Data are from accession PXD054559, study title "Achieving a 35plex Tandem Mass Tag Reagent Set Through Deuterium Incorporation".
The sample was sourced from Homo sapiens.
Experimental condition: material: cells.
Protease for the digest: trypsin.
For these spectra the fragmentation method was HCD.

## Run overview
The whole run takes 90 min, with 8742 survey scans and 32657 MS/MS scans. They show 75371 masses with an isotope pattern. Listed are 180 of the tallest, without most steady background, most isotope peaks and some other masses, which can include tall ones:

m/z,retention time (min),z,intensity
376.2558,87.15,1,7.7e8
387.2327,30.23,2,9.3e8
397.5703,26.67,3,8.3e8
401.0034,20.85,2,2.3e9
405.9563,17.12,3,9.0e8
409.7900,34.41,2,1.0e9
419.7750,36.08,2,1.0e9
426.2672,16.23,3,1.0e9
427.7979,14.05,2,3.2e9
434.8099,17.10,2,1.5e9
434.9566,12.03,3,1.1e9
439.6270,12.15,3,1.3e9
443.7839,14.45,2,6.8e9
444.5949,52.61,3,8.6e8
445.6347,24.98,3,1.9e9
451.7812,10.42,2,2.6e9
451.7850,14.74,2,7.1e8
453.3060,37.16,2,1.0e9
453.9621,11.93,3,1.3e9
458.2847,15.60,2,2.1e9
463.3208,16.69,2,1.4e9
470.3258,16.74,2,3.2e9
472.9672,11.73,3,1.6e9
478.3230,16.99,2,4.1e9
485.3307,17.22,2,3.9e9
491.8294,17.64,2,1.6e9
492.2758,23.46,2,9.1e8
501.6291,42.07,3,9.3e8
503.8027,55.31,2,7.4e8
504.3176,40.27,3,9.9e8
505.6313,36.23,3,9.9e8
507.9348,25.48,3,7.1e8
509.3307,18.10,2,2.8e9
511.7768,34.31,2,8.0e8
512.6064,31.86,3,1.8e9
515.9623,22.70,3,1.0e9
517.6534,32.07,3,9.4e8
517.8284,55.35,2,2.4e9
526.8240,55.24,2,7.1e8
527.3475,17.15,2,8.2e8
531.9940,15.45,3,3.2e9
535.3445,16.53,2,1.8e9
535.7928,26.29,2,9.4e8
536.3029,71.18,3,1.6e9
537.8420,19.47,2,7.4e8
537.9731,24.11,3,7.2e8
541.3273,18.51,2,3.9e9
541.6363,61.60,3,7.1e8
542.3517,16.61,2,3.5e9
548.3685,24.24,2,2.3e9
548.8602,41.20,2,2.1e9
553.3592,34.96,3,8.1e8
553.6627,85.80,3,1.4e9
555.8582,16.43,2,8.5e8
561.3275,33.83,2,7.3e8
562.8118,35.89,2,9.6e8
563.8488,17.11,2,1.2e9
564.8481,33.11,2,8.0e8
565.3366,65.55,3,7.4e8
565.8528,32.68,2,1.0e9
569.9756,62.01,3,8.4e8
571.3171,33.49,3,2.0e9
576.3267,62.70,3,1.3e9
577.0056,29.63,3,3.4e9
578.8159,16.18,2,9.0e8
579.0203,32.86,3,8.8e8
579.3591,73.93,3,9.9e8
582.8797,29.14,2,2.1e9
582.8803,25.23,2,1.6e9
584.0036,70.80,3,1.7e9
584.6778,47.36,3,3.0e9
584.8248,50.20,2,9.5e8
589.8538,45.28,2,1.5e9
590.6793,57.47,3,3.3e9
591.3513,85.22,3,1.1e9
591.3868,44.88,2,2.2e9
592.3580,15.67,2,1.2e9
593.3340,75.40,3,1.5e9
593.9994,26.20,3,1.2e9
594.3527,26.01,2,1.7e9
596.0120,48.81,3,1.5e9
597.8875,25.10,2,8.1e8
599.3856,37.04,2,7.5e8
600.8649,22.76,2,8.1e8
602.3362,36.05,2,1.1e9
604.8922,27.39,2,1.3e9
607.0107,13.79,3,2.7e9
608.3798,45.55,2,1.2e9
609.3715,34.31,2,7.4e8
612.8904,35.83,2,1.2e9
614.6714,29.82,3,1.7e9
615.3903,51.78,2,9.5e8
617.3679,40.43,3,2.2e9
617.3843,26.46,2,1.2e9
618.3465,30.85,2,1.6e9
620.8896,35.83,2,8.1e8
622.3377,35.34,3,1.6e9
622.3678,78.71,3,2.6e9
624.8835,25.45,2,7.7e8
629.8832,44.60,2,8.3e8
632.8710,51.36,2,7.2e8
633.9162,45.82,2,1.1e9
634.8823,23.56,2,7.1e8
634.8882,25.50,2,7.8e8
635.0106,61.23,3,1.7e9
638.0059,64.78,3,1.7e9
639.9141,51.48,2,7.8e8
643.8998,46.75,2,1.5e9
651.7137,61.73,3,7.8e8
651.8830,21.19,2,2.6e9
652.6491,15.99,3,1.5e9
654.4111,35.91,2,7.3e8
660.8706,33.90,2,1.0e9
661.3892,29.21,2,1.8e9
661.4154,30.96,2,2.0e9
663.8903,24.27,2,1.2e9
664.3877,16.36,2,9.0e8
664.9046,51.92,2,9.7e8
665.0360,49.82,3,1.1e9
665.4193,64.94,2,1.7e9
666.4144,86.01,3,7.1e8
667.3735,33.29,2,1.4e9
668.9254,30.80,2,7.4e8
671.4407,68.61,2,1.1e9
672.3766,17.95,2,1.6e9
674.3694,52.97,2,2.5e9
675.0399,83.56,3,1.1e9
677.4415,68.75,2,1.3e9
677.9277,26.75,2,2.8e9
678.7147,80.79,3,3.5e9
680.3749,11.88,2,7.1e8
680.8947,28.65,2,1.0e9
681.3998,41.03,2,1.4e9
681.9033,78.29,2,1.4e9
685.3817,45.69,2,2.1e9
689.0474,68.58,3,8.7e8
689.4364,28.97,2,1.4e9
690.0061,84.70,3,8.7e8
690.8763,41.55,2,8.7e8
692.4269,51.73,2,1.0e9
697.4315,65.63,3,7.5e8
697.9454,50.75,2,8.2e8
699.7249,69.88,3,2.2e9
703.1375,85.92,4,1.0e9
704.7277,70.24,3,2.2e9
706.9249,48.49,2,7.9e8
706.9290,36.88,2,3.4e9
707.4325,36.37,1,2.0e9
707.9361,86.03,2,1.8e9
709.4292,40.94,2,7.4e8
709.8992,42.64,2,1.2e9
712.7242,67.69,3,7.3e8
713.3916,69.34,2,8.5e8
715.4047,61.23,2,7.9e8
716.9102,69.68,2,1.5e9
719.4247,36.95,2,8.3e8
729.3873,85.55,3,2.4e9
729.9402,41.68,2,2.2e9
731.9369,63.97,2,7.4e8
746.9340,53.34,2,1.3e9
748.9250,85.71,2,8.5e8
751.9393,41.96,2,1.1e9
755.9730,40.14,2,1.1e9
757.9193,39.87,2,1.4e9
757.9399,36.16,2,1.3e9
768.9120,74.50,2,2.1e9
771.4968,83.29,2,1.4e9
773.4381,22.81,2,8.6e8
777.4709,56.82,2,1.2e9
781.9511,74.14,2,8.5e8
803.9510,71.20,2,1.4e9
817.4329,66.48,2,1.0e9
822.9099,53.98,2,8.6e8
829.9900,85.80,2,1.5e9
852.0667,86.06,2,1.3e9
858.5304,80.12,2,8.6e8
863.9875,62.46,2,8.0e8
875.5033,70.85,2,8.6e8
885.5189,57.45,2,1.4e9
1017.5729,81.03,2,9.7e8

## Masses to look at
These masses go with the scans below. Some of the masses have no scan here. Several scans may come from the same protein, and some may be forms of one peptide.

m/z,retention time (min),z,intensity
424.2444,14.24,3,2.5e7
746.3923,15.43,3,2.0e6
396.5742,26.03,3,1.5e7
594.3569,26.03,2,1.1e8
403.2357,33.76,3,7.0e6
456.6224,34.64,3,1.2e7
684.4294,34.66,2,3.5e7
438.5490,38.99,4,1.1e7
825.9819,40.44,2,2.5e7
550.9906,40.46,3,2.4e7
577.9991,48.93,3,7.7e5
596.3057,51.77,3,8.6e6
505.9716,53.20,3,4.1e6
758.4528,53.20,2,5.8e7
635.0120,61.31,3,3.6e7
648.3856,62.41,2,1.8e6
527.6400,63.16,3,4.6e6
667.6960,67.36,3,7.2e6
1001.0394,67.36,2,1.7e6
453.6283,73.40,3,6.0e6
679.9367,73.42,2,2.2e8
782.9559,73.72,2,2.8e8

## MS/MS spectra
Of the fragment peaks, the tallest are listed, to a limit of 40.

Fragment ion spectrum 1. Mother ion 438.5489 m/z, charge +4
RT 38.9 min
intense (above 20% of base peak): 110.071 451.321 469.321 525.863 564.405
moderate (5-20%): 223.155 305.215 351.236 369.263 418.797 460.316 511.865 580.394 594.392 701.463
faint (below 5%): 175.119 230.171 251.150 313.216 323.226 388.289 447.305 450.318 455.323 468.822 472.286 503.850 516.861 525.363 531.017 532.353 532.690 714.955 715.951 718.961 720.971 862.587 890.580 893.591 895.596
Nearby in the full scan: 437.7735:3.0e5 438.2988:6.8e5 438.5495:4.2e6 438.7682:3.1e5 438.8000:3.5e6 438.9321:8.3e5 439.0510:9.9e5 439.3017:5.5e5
Hits:
1. (+304.21)-K(+304.21)VTLHIK(+304.21) (prob. 0.99)
Source protein: ATP-dependent RNA helicase DHX30 (DHX30, Q7L2E3)
Peak assignments:
ion	m/z
y1 +K(+304.21)	451.32
y2 +I	564.41
y3 +H	701.46
y3²⁺	351.24
b1²⁺ +(+304.21)-K(+304.21)	369.26
b2²⁺ +V	418.80
b3²⁺ +T	469.32
b4²⁺ +L	525.86
b5²⁺ +H	594.39
b3-H2O²⁺	460.32
b4-H2O²⁺	516.86
internal LH-CO	223.16
internal LH	251.15
Imm-H	110.07
tag ion	305.22

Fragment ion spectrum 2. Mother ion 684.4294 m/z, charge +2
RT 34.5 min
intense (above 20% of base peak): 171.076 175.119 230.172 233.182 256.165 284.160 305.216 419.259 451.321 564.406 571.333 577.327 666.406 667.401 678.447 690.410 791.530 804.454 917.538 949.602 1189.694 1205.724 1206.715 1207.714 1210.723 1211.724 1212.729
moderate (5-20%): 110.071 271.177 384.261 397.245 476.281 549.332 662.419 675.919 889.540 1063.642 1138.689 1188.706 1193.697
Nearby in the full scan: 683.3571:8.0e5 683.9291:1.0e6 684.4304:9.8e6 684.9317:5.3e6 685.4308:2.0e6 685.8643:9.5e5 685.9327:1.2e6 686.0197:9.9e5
Hits:
1. (+304.21)-NGTLNIK(+304.21) (prob. 0.99)
Source protein: RNA cytidine acetyltransferase (NAT10, Q9H0A0)
Peak assignments:
ion	m/z
y1 +K(+304.21)	451.32
y2 +I	564.41
y3 +N	678.45
y4 +L	791.53
y6 +GT	949.60
b1 +(+304.21)-N	419.26
b2 +G	476.28
b3 +T	577.33
b4 +L	690.41
b5 +N	804.45
b6 +I	917.54
a3	549.33
a4	662.42
a6	889.54
precursor-NH3²⁺	675.92
tag ion	305.22

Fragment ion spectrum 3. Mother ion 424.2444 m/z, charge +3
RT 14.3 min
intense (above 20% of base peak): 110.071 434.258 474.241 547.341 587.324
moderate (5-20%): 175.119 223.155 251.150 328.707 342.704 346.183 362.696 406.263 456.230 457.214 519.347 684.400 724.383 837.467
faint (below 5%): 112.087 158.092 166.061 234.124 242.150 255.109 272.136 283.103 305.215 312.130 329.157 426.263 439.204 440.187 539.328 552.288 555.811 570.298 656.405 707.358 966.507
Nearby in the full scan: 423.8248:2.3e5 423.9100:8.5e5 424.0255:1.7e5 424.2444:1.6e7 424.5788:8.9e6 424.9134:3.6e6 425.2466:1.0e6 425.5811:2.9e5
Hits:
1. (+304.21)-ELHIQGNR (prob. 0.99)
Source protein: Ras suppressor protein 1 (RSU1, Q15404)
Peak assignments:
ion	m/z
y1 +R	175.12
y3 +GN	346.18
y4 +Q	474.24
y5 +I	587.32
y6 +H	724.38
y6²⁺	362.70
y7 +L	837.47
b1 +(+304.21)-E	434.26
b2 +L	547.34
b3 +H	684.40
b3²⁺	342.70
y1-NH3	158.09
y2-NH3	272.14
y3-NH3	329.16
y4-H2O	456.23
y4-NH3	457.21
y5-NH3	570.30
y6-NH3	707.36
a1	406.26
a2	519.35
a3	656.41
internal LH-CO	223.16
internal IQ	242.15
internal LH	251.15
Imm-H	110.07
Imm-R-NH3	112.09
tag ion	305.22

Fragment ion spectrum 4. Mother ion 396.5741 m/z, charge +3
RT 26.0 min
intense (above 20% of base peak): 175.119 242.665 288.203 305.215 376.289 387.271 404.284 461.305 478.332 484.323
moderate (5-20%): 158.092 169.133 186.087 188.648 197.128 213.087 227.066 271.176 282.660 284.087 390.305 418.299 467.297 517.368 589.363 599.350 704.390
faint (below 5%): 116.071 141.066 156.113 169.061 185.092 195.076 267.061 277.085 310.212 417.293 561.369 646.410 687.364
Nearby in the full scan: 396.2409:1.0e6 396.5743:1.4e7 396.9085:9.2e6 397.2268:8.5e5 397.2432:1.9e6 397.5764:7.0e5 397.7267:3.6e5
Hits:
1. (+304.21)-VGQDPVLR (prob. 0.99)
Source protein: Single-stranded DNA-binding protein, mitochondrial (SSBP1, Q04837)
Peak assignments:
ion	m/z
y1 +R	175.12
y2 +L	288.20
y3 +V	387.27
y4 +P	484.32
y4²⁺	242.67
y5 +D	599.35
b1 +(+304.21)-V	404.28
b2 +G	461.31
b3 +Q	589.36
b4 +D	704.39
y1-NH3	158.09
y2-NH3	271.18
y4-NH3	467.30
b4-NH3	687.36
a1	376.29
a3	561.37
internal PV-CO	169.13
internal DP-CO	185.09
internal GQ	186.09
internal PV	197.13
internal DP	213.09
internal PVL	310.21
tag ion	305.22

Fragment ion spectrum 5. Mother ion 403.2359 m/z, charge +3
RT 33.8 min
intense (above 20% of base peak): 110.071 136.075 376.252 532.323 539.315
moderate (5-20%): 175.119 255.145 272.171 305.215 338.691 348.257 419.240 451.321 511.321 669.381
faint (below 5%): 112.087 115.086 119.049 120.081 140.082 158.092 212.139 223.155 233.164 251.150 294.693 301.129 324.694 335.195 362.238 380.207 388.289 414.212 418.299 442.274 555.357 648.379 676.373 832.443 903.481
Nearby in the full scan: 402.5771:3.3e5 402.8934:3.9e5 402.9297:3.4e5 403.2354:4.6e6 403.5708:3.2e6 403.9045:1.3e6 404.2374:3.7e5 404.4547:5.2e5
Hits:
1. (+304.21)-AYHLFPR (prob. 0.99)
Source protein: ATP-dependent RNA helicase DHX30 (DHX30, Q7L2E3)
Peak assignments:
ion	m/z
y1 +R	175.12
y2 +P	272.17
y3 +F	419.24
y4 +L	532.32
y5 +H	669.38
y5²⁺	335.20
y6 +Y	832.44
b1 +(+304.21)-A	376.25
b2 +Y	539.32
b3 +H	676.37
b3²⁺	338.69
y1-NH3	158.09
y2-NH3	255.15
a1	348.26
a2	511.32
a3	648.38
internal HL-CO	223.16
internal HL	251.15
internal YH	301.13
internal YHL	414.21
Imm-H	110.07
Imm-R-NH3	112.09
Imm-F	120.08
Imm-Y	136.08
tag ion	305.22

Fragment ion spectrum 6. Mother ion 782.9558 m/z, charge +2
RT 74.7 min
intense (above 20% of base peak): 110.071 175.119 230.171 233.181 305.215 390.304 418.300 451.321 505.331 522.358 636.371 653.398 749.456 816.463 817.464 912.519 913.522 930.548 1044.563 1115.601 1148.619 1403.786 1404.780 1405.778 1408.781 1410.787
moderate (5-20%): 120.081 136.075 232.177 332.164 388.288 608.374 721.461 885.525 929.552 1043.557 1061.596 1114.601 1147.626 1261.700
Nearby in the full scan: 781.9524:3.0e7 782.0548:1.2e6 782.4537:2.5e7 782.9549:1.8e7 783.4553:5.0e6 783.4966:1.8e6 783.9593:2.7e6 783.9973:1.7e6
Hits:
1. (+304.21)-ISMLYMAK(+304.21) (prob. 0.99)
Source protein: Shootin-1 (SHTN1, A0MZ66)
Peak assignments:
ion	m/z
y1 +K(+304.21)	451.32
y2 +A	522.36
y3 +M	653.40
y4 +Y	816.46
y5 +L	929.55
y7 +SM	1147.63
b1 +(+304.21)-I	418.30
b2 +S	505.33
b3 +M	636.37
b4 +L	749.46
b5 +Y	912.52
b6 +M	1043.56
b7 +A	1114.60
a1	390.30
a3	608.37
a4	721.46
internal SML	332.16
Imm-Y	136.08
tag ion	305.22

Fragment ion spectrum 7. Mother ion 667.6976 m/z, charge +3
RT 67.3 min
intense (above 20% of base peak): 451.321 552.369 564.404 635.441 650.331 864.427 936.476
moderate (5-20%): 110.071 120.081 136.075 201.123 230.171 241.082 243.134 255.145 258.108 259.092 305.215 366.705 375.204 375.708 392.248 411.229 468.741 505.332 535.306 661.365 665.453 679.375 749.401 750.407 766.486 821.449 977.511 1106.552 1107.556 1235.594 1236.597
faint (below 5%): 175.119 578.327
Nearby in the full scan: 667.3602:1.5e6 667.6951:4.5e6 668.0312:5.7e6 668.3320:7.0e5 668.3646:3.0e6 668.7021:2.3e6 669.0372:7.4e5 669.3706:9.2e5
Hits:
1. (+304.21)-TEDVDIEEMALK(+304.21) (prob. 0.99)
Source protein: O-phosphoseryl-tRNA(Sec) selenium transferase (SEPSECS, Q9HD40)
Peak assignments:
ion	m/z
y1 +K(+304.21)	451.32
y2 +L	564.40
y3 +A	635.44
y4 +M	766.49
b2 +(+304.21)-TE	535.31
b3 +D	650.33
b4 +V	749.40
b5 +D	864.43
b6 +I	977.51
b7 +E	1106.55
b8 +E	1235.59
internal EE-H2O	241.08
internal IE	243.13
internal EE	259.09
tag ion	305.22
b7 isotope	1107.56
b8 isotope	1236.60

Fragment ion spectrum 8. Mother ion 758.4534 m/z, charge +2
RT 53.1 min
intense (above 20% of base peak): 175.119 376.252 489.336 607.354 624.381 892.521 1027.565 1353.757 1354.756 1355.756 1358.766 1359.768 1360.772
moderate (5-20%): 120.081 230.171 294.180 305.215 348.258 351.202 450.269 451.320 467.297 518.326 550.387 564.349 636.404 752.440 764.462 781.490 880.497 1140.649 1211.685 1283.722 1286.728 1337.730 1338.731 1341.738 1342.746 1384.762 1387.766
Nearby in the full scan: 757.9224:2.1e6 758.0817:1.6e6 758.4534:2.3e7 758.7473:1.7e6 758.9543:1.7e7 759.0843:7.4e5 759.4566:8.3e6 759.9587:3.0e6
Hits:
1. (+304.21)-AIFQQPPVGVR (prob. 0.99)
Source protein: ATP-dependent RNA helicase DHX30 (DHX30, Q7L2E3)
Peak assignments:
ion	m/z
y1 +R	175.12
y6	624.38
y7 +Q	752.44
y8 +Q	880.50
y9 +F	1027.57
y10 +I	1140.65
b1 +(+304.21)-A	376.25
b2 +I	489.34
b3 +F	636.40
b4 +Q	764.46
b5 +Q	892.52
y6-NH3	607.35
a1	348.26
internal PPV	294.18
internal PPVG	351.20
internal PPVGV	450.27
Imm-F	120.08
tag ion	305.22

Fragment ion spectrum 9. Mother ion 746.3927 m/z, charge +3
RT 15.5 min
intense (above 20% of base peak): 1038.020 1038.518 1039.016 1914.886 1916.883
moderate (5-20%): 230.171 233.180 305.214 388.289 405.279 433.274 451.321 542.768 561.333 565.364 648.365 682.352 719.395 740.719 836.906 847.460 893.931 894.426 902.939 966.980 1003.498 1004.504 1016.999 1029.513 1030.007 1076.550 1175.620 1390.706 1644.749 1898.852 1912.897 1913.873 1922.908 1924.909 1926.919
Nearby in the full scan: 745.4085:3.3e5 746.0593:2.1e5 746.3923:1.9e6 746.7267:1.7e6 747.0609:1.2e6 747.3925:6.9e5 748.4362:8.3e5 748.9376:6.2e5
Hits:
1. (+304.21)-QQSAQSQVSTTAENK(+304.21) with a sodium ion in place of a proton (+21.982 Da) (unlocalised) (prob. 0.90)
Source protein: RNA cytidine acetyltransferase (NAT10, Q9H0A0)
Peak assignments:
ion	m/z
y1 +K(+304.21)	451.32
y2 +N	565.36
y7	1076.55
y8 +V	1175.62
y10 +SQ	1390.71
b1 +(+304.21)-Q	433.27
b2 +Q	561.33
b3 +S	648.37
b4 +A	719.40
b5 +Q	847.46
a1	405.28
precursor-NH3³⁺	740.72
tag ion	305.21

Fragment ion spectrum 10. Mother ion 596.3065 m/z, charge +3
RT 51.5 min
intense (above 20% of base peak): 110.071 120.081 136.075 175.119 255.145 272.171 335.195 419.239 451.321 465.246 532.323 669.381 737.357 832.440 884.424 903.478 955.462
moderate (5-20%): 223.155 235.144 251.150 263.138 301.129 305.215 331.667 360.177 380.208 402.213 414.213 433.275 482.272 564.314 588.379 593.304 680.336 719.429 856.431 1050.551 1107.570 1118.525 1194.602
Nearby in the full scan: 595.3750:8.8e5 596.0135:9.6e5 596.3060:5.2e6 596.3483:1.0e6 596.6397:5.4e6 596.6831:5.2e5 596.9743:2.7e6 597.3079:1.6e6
Against scan 5, the neutral mass is about 579.21 Da heavier. Shared peaks include scan 5's y1, y2, y3, y4, y5, y5²⁺ and y6. Shifted by that mass: that scan's b1 to 955.46 (b6 here), b2 to 1118.53 (b7 here).
Hits:
1. (+304.21)-C(+57.02)QSGFAYHLFPR (prob. 0.99)
Source protein: ATP-dependent RNA helicase DHX30 (DHX30, Q7L2E3)
Peak assignments:
ion	m/z
y1 +R	175.12
y2 +P	272.17
y3 +F	419.24
y4 +L	532.32
y5 +H	669.38
y5²⁺	335.20
y6 +Y	832.44
y7 +A	903.48
y8 +F	1050.55
y9 +G	1107.57
y10 +S	1194.60
b1 +(+304.21)-C(+57.02)	465.25
b2 +Q	593.30
b3 +S	680.34
b4 +G	737.36
b5 +F	884.42
b6 +A	955.46
b7 +Y	1118.53
y2-NH3	255.15
y3-NH3	402.21
a5	856.43
internal HL-CO	223.16
internal HL	251.15
internal YH	301.13
internal YHL	414.21
Imm-H	110.07
Imm-F	120.08
Imm-Y	136.08
tag ion	305.22

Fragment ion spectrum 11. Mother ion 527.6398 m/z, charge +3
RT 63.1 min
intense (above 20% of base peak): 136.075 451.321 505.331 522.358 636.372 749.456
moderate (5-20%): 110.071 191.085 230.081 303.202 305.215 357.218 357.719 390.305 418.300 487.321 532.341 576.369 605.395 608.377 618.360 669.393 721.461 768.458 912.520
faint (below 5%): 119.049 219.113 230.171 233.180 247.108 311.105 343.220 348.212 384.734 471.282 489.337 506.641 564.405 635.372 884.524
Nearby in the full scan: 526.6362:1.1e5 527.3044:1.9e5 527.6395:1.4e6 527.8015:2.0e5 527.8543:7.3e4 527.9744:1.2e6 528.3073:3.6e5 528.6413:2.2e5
Against scan 6, this peptide measures about 16.00 Da heavier. Recurring here: that scan's b1, b2, b3, b4, b5, y1 and y2. Moved by the same mass: that scan's y3 to 669.39.
Hits:
1. (+304.21)-ISMLYM(+15.99)AK(+304.21) (prob. 0.99)
Source protein: Shootin-1 (SHTN1, A0MZ66)
Peak assignments:
ion	m/z
y1 +K(+304.21)	451.32
y2 +A	522.36
y3 +M(+15.99)	669.39
b1 +(+304.21)-I	418.30
b2 +S	505.33
b3 +M	636.37
b4 +L	749.46
b5 +Y	912.52
y3-CH4SO	605.40
y4-CH4SO	768.46
b2-H2O	487.32
b3-H2O	618.36
a1	390.31
a3	608.38
a4	721.46
a5	884.52
internal YM(+15.99)	311.11
Imm-Y	136.08
tag ion	305.22

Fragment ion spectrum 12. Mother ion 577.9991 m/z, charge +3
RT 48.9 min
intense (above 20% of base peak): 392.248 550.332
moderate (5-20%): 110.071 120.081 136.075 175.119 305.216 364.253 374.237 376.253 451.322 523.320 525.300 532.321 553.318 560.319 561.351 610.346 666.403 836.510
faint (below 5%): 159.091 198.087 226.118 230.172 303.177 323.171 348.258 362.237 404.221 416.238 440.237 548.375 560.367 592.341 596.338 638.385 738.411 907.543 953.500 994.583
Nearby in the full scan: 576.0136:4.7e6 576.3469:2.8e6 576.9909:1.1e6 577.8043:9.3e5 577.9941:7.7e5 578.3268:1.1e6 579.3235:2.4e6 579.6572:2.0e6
Hits:
1. (+304.21)-AFSQSAGLILHQR (prob. 0.99)
Source protein: Zinc finger protein with KRAB and SCAN domains 8 (ZKSCAN8, Q15776)
Peak assignments:
ion	m/z
y1 +R	175.12
y2 +Q	303.18
y3 +H	440.24
y4 +L	553.32
y5 +I	666.40
y7 +GL	836.51
y8 +A	907.54
y9 +S	994.58
b1 +(+304.21)-A	376.25
b2 +F	523.32
b3 +S	610.35
b4 +Q	738.41
b7 +SAG	953.50
y11-H2O²⁺	596.34
b3-H2O	592.34
a1	348.26
Imm-H	110.07
Imm-F	120.08
tag ion	305.22

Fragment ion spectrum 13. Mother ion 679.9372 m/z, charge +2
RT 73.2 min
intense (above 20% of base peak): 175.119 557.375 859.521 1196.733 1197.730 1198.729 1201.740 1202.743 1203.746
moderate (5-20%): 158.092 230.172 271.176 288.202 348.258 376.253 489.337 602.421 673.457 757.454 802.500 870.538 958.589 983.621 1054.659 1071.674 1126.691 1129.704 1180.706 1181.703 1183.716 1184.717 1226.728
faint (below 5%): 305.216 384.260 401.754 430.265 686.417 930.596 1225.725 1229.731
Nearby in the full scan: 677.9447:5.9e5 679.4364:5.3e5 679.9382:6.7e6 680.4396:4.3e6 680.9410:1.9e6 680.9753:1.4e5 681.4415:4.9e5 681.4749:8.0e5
Hits:
1. (+304.21)-ALLAEGVILR (prob. 0.99)
Source protein: Small ribosomal subunit protein mS23 (MRPS23, Q9Y3D9)
Peak assignments:
ion	m/z
y1 +R	175.12
y2 +L	288.20
y5 +GVI	557.38
y6 +E	686.42
y7 +A	757.45
y8 +L	870.54
y9 +L	983.62
b1 +(+304.21)-A	376.25
b2 +L	489.34
b3 +L	602.42
b4 +A	673.46
b5 +E	802.50
b6 +G	859.52
b7 +V	958.59
b8 +I	1071.67
y1-NH3	158.09
y2-NH3	271.18
y3-NH3	384.26
a1	348.26
a7	930.60
tag ion	305.22

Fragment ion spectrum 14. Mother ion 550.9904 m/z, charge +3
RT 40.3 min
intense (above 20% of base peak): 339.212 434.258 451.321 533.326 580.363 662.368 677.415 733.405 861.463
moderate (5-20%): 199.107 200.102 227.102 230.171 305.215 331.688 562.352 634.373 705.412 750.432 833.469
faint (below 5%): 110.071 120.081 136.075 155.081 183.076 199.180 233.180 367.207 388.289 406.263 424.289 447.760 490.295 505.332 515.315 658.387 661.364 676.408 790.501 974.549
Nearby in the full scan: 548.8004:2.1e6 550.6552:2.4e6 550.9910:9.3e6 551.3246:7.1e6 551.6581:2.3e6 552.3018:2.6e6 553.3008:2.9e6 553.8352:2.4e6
Hits:
1. (+304.21)-EVEAQLPEK(+304.21) (prob. 0.99)
Source protein: SWI/SNF-related matrix-associated actin-dependent regulator of chromatin subfamily A member 4 (SMARCA4, P51532)
Peak assignments:
ion	m/z
y1 +K(+304.21)	451.32
y2 +E	580.36
y3 +P	677.42
y3²⁺	339.21
y4 +L	790.50
b1 +(+304.21)-E	434.26
b2 +V	533.33
b3 +E	662.37
b4 +A	733.41
b5 +Q	861.46
b6 +L	974.55
y2-H2O	562.35
b2-H2O	515.32
a1	406.26
a2	505.33
a3	634.37
a4	705.41
a5	833.47
internal PE-CO	199.11
internal AQ	200.10
internal PE	227.10
tag ion	305.22

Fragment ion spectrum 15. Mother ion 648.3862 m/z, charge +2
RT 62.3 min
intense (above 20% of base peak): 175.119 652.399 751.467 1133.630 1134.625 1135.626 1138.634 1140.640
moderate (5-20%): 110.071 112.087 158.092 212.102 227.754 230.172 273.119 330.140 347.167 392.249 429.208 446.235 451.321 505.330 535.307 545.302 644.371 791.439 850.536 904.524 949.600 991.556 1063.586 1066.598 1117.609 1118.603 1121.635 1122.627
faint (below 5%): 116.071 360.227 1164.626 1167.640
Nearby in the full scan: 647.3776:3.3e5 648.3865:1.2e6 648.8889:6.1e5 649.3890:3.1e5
Hits:
1. (+304.21)-SLFVVVGDR (prob. 0.99)
Source protein: RNA cytidine acetyltransferase (NAT10, Q9H0A0)
Peak assignments:
ion	m/z
y1 +R	175.12
y3 +GD	347.17
y4 +V	446.24
y5 +V	545.30
y6 +V	644.37
y7 +F	791.44
y8 +L	904.52
b1 +(+304.21)-S	392.25
b2 +L	505.33
b3 +F	652.40
b4 +V	751.47
b5 +V	850.54
b6 +V	949.60
y1-NH3	158.09
y2-NH3	273.12
y3-NH3	330.14
y4-NH3	429.21
internal LFV	360.23
Imm-R-NH3	112.09

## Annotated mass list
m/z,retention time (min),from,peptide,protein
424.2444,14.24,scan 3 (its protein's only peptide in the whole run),(+304.21)-ELHIQGNR,RSU1 (rests on one peptide)
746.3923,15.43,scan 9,"(+304.21)-QQSAQSQVSTTAENK(+304.21) and a sodium ion in place of a proton (+21.982 Da), position not fixed by the fragments",NAT10
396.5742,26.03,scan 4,(+304.21)-VGQDPVLR,SSBP1
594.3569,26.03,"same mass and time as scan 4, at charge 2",(+304.21)-VGQDPVLR,SSBP1
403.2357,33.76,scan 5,(+304.21)-AYHLFPR,DHX30
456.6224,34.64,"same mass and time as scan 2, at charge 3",(+304.21)-NGTLNIK(+304.21),NAT10
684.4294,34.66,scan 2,(+304.21)-NGTLNIK(+304.21),NAT10
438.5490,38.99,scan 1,(+304.21)-K(+304.21)VTLHIK(+304.21),DHX30
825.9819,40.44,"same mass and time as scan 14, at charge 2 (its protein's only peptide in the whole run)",(+304.21)-EVEAQLPEK(+304.21),SMARCA4 (rests on one peptide)
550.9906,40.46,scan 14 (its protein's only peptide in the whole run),(+304.21)-EVEAQLPEK(+304.21),SMARCA4 (rests on one peptide)
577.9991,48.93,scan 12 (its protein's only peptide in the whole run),(+304.21)-AFSQSAGLILHQR,ZKSCAN8 (rests on one peptide)
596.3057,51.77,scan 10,(+304.21)-C(+57.02)QSGFAYHLFPR,DHX30
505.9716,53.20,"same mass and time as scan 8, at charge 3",(+304.21)-AIFQQPPVGVR,DHX30
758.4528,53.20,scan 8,(+304.21)-AIFQQPPVGVR,DHX30
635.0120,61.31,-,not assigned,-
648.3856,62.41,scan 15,(+304.21)-SLFVVVGDR,NAT10
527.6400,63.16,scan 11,(+304.21)-ISMLYM(+15.99)AK(+304.21),SHTN1
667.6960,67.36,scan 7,(+304.21)-TEDVDIEEMALK(+304.21),SEPSECS
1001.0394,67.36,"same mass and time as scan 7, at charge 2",(+304.21)-TEDVDIEEMALK(+304.21),SEPSECS
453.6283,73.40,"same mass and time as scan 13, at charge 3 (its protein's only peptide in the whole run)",(+304.21)-ALLAEGVILR,MRPS23 (rests on one peptide)
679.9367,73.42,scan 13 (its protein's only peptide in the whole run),(+304.21)-ALLAEGVILR,MRPS23 (rests on one peptide)
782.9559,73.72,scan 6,(+304.21)-ISMLYMAK(+304.21),SHTN1

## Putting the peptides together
- Scans 1, 5, 8 and 10: 4 peptides of ATP-dependent RNA helicase DHX30 (DHX30, Q7L2E3). These scans cover residues 86-92, 715-725 and 786-797 of its 1194 residues.
- Scans 2, 9 and 15: 3 peptides of RNA cytidine acetyltransferase (NAT10, Q9H0A0). These scans cover residues 24-32, 82-88 and 433-447 of its 1025 residues.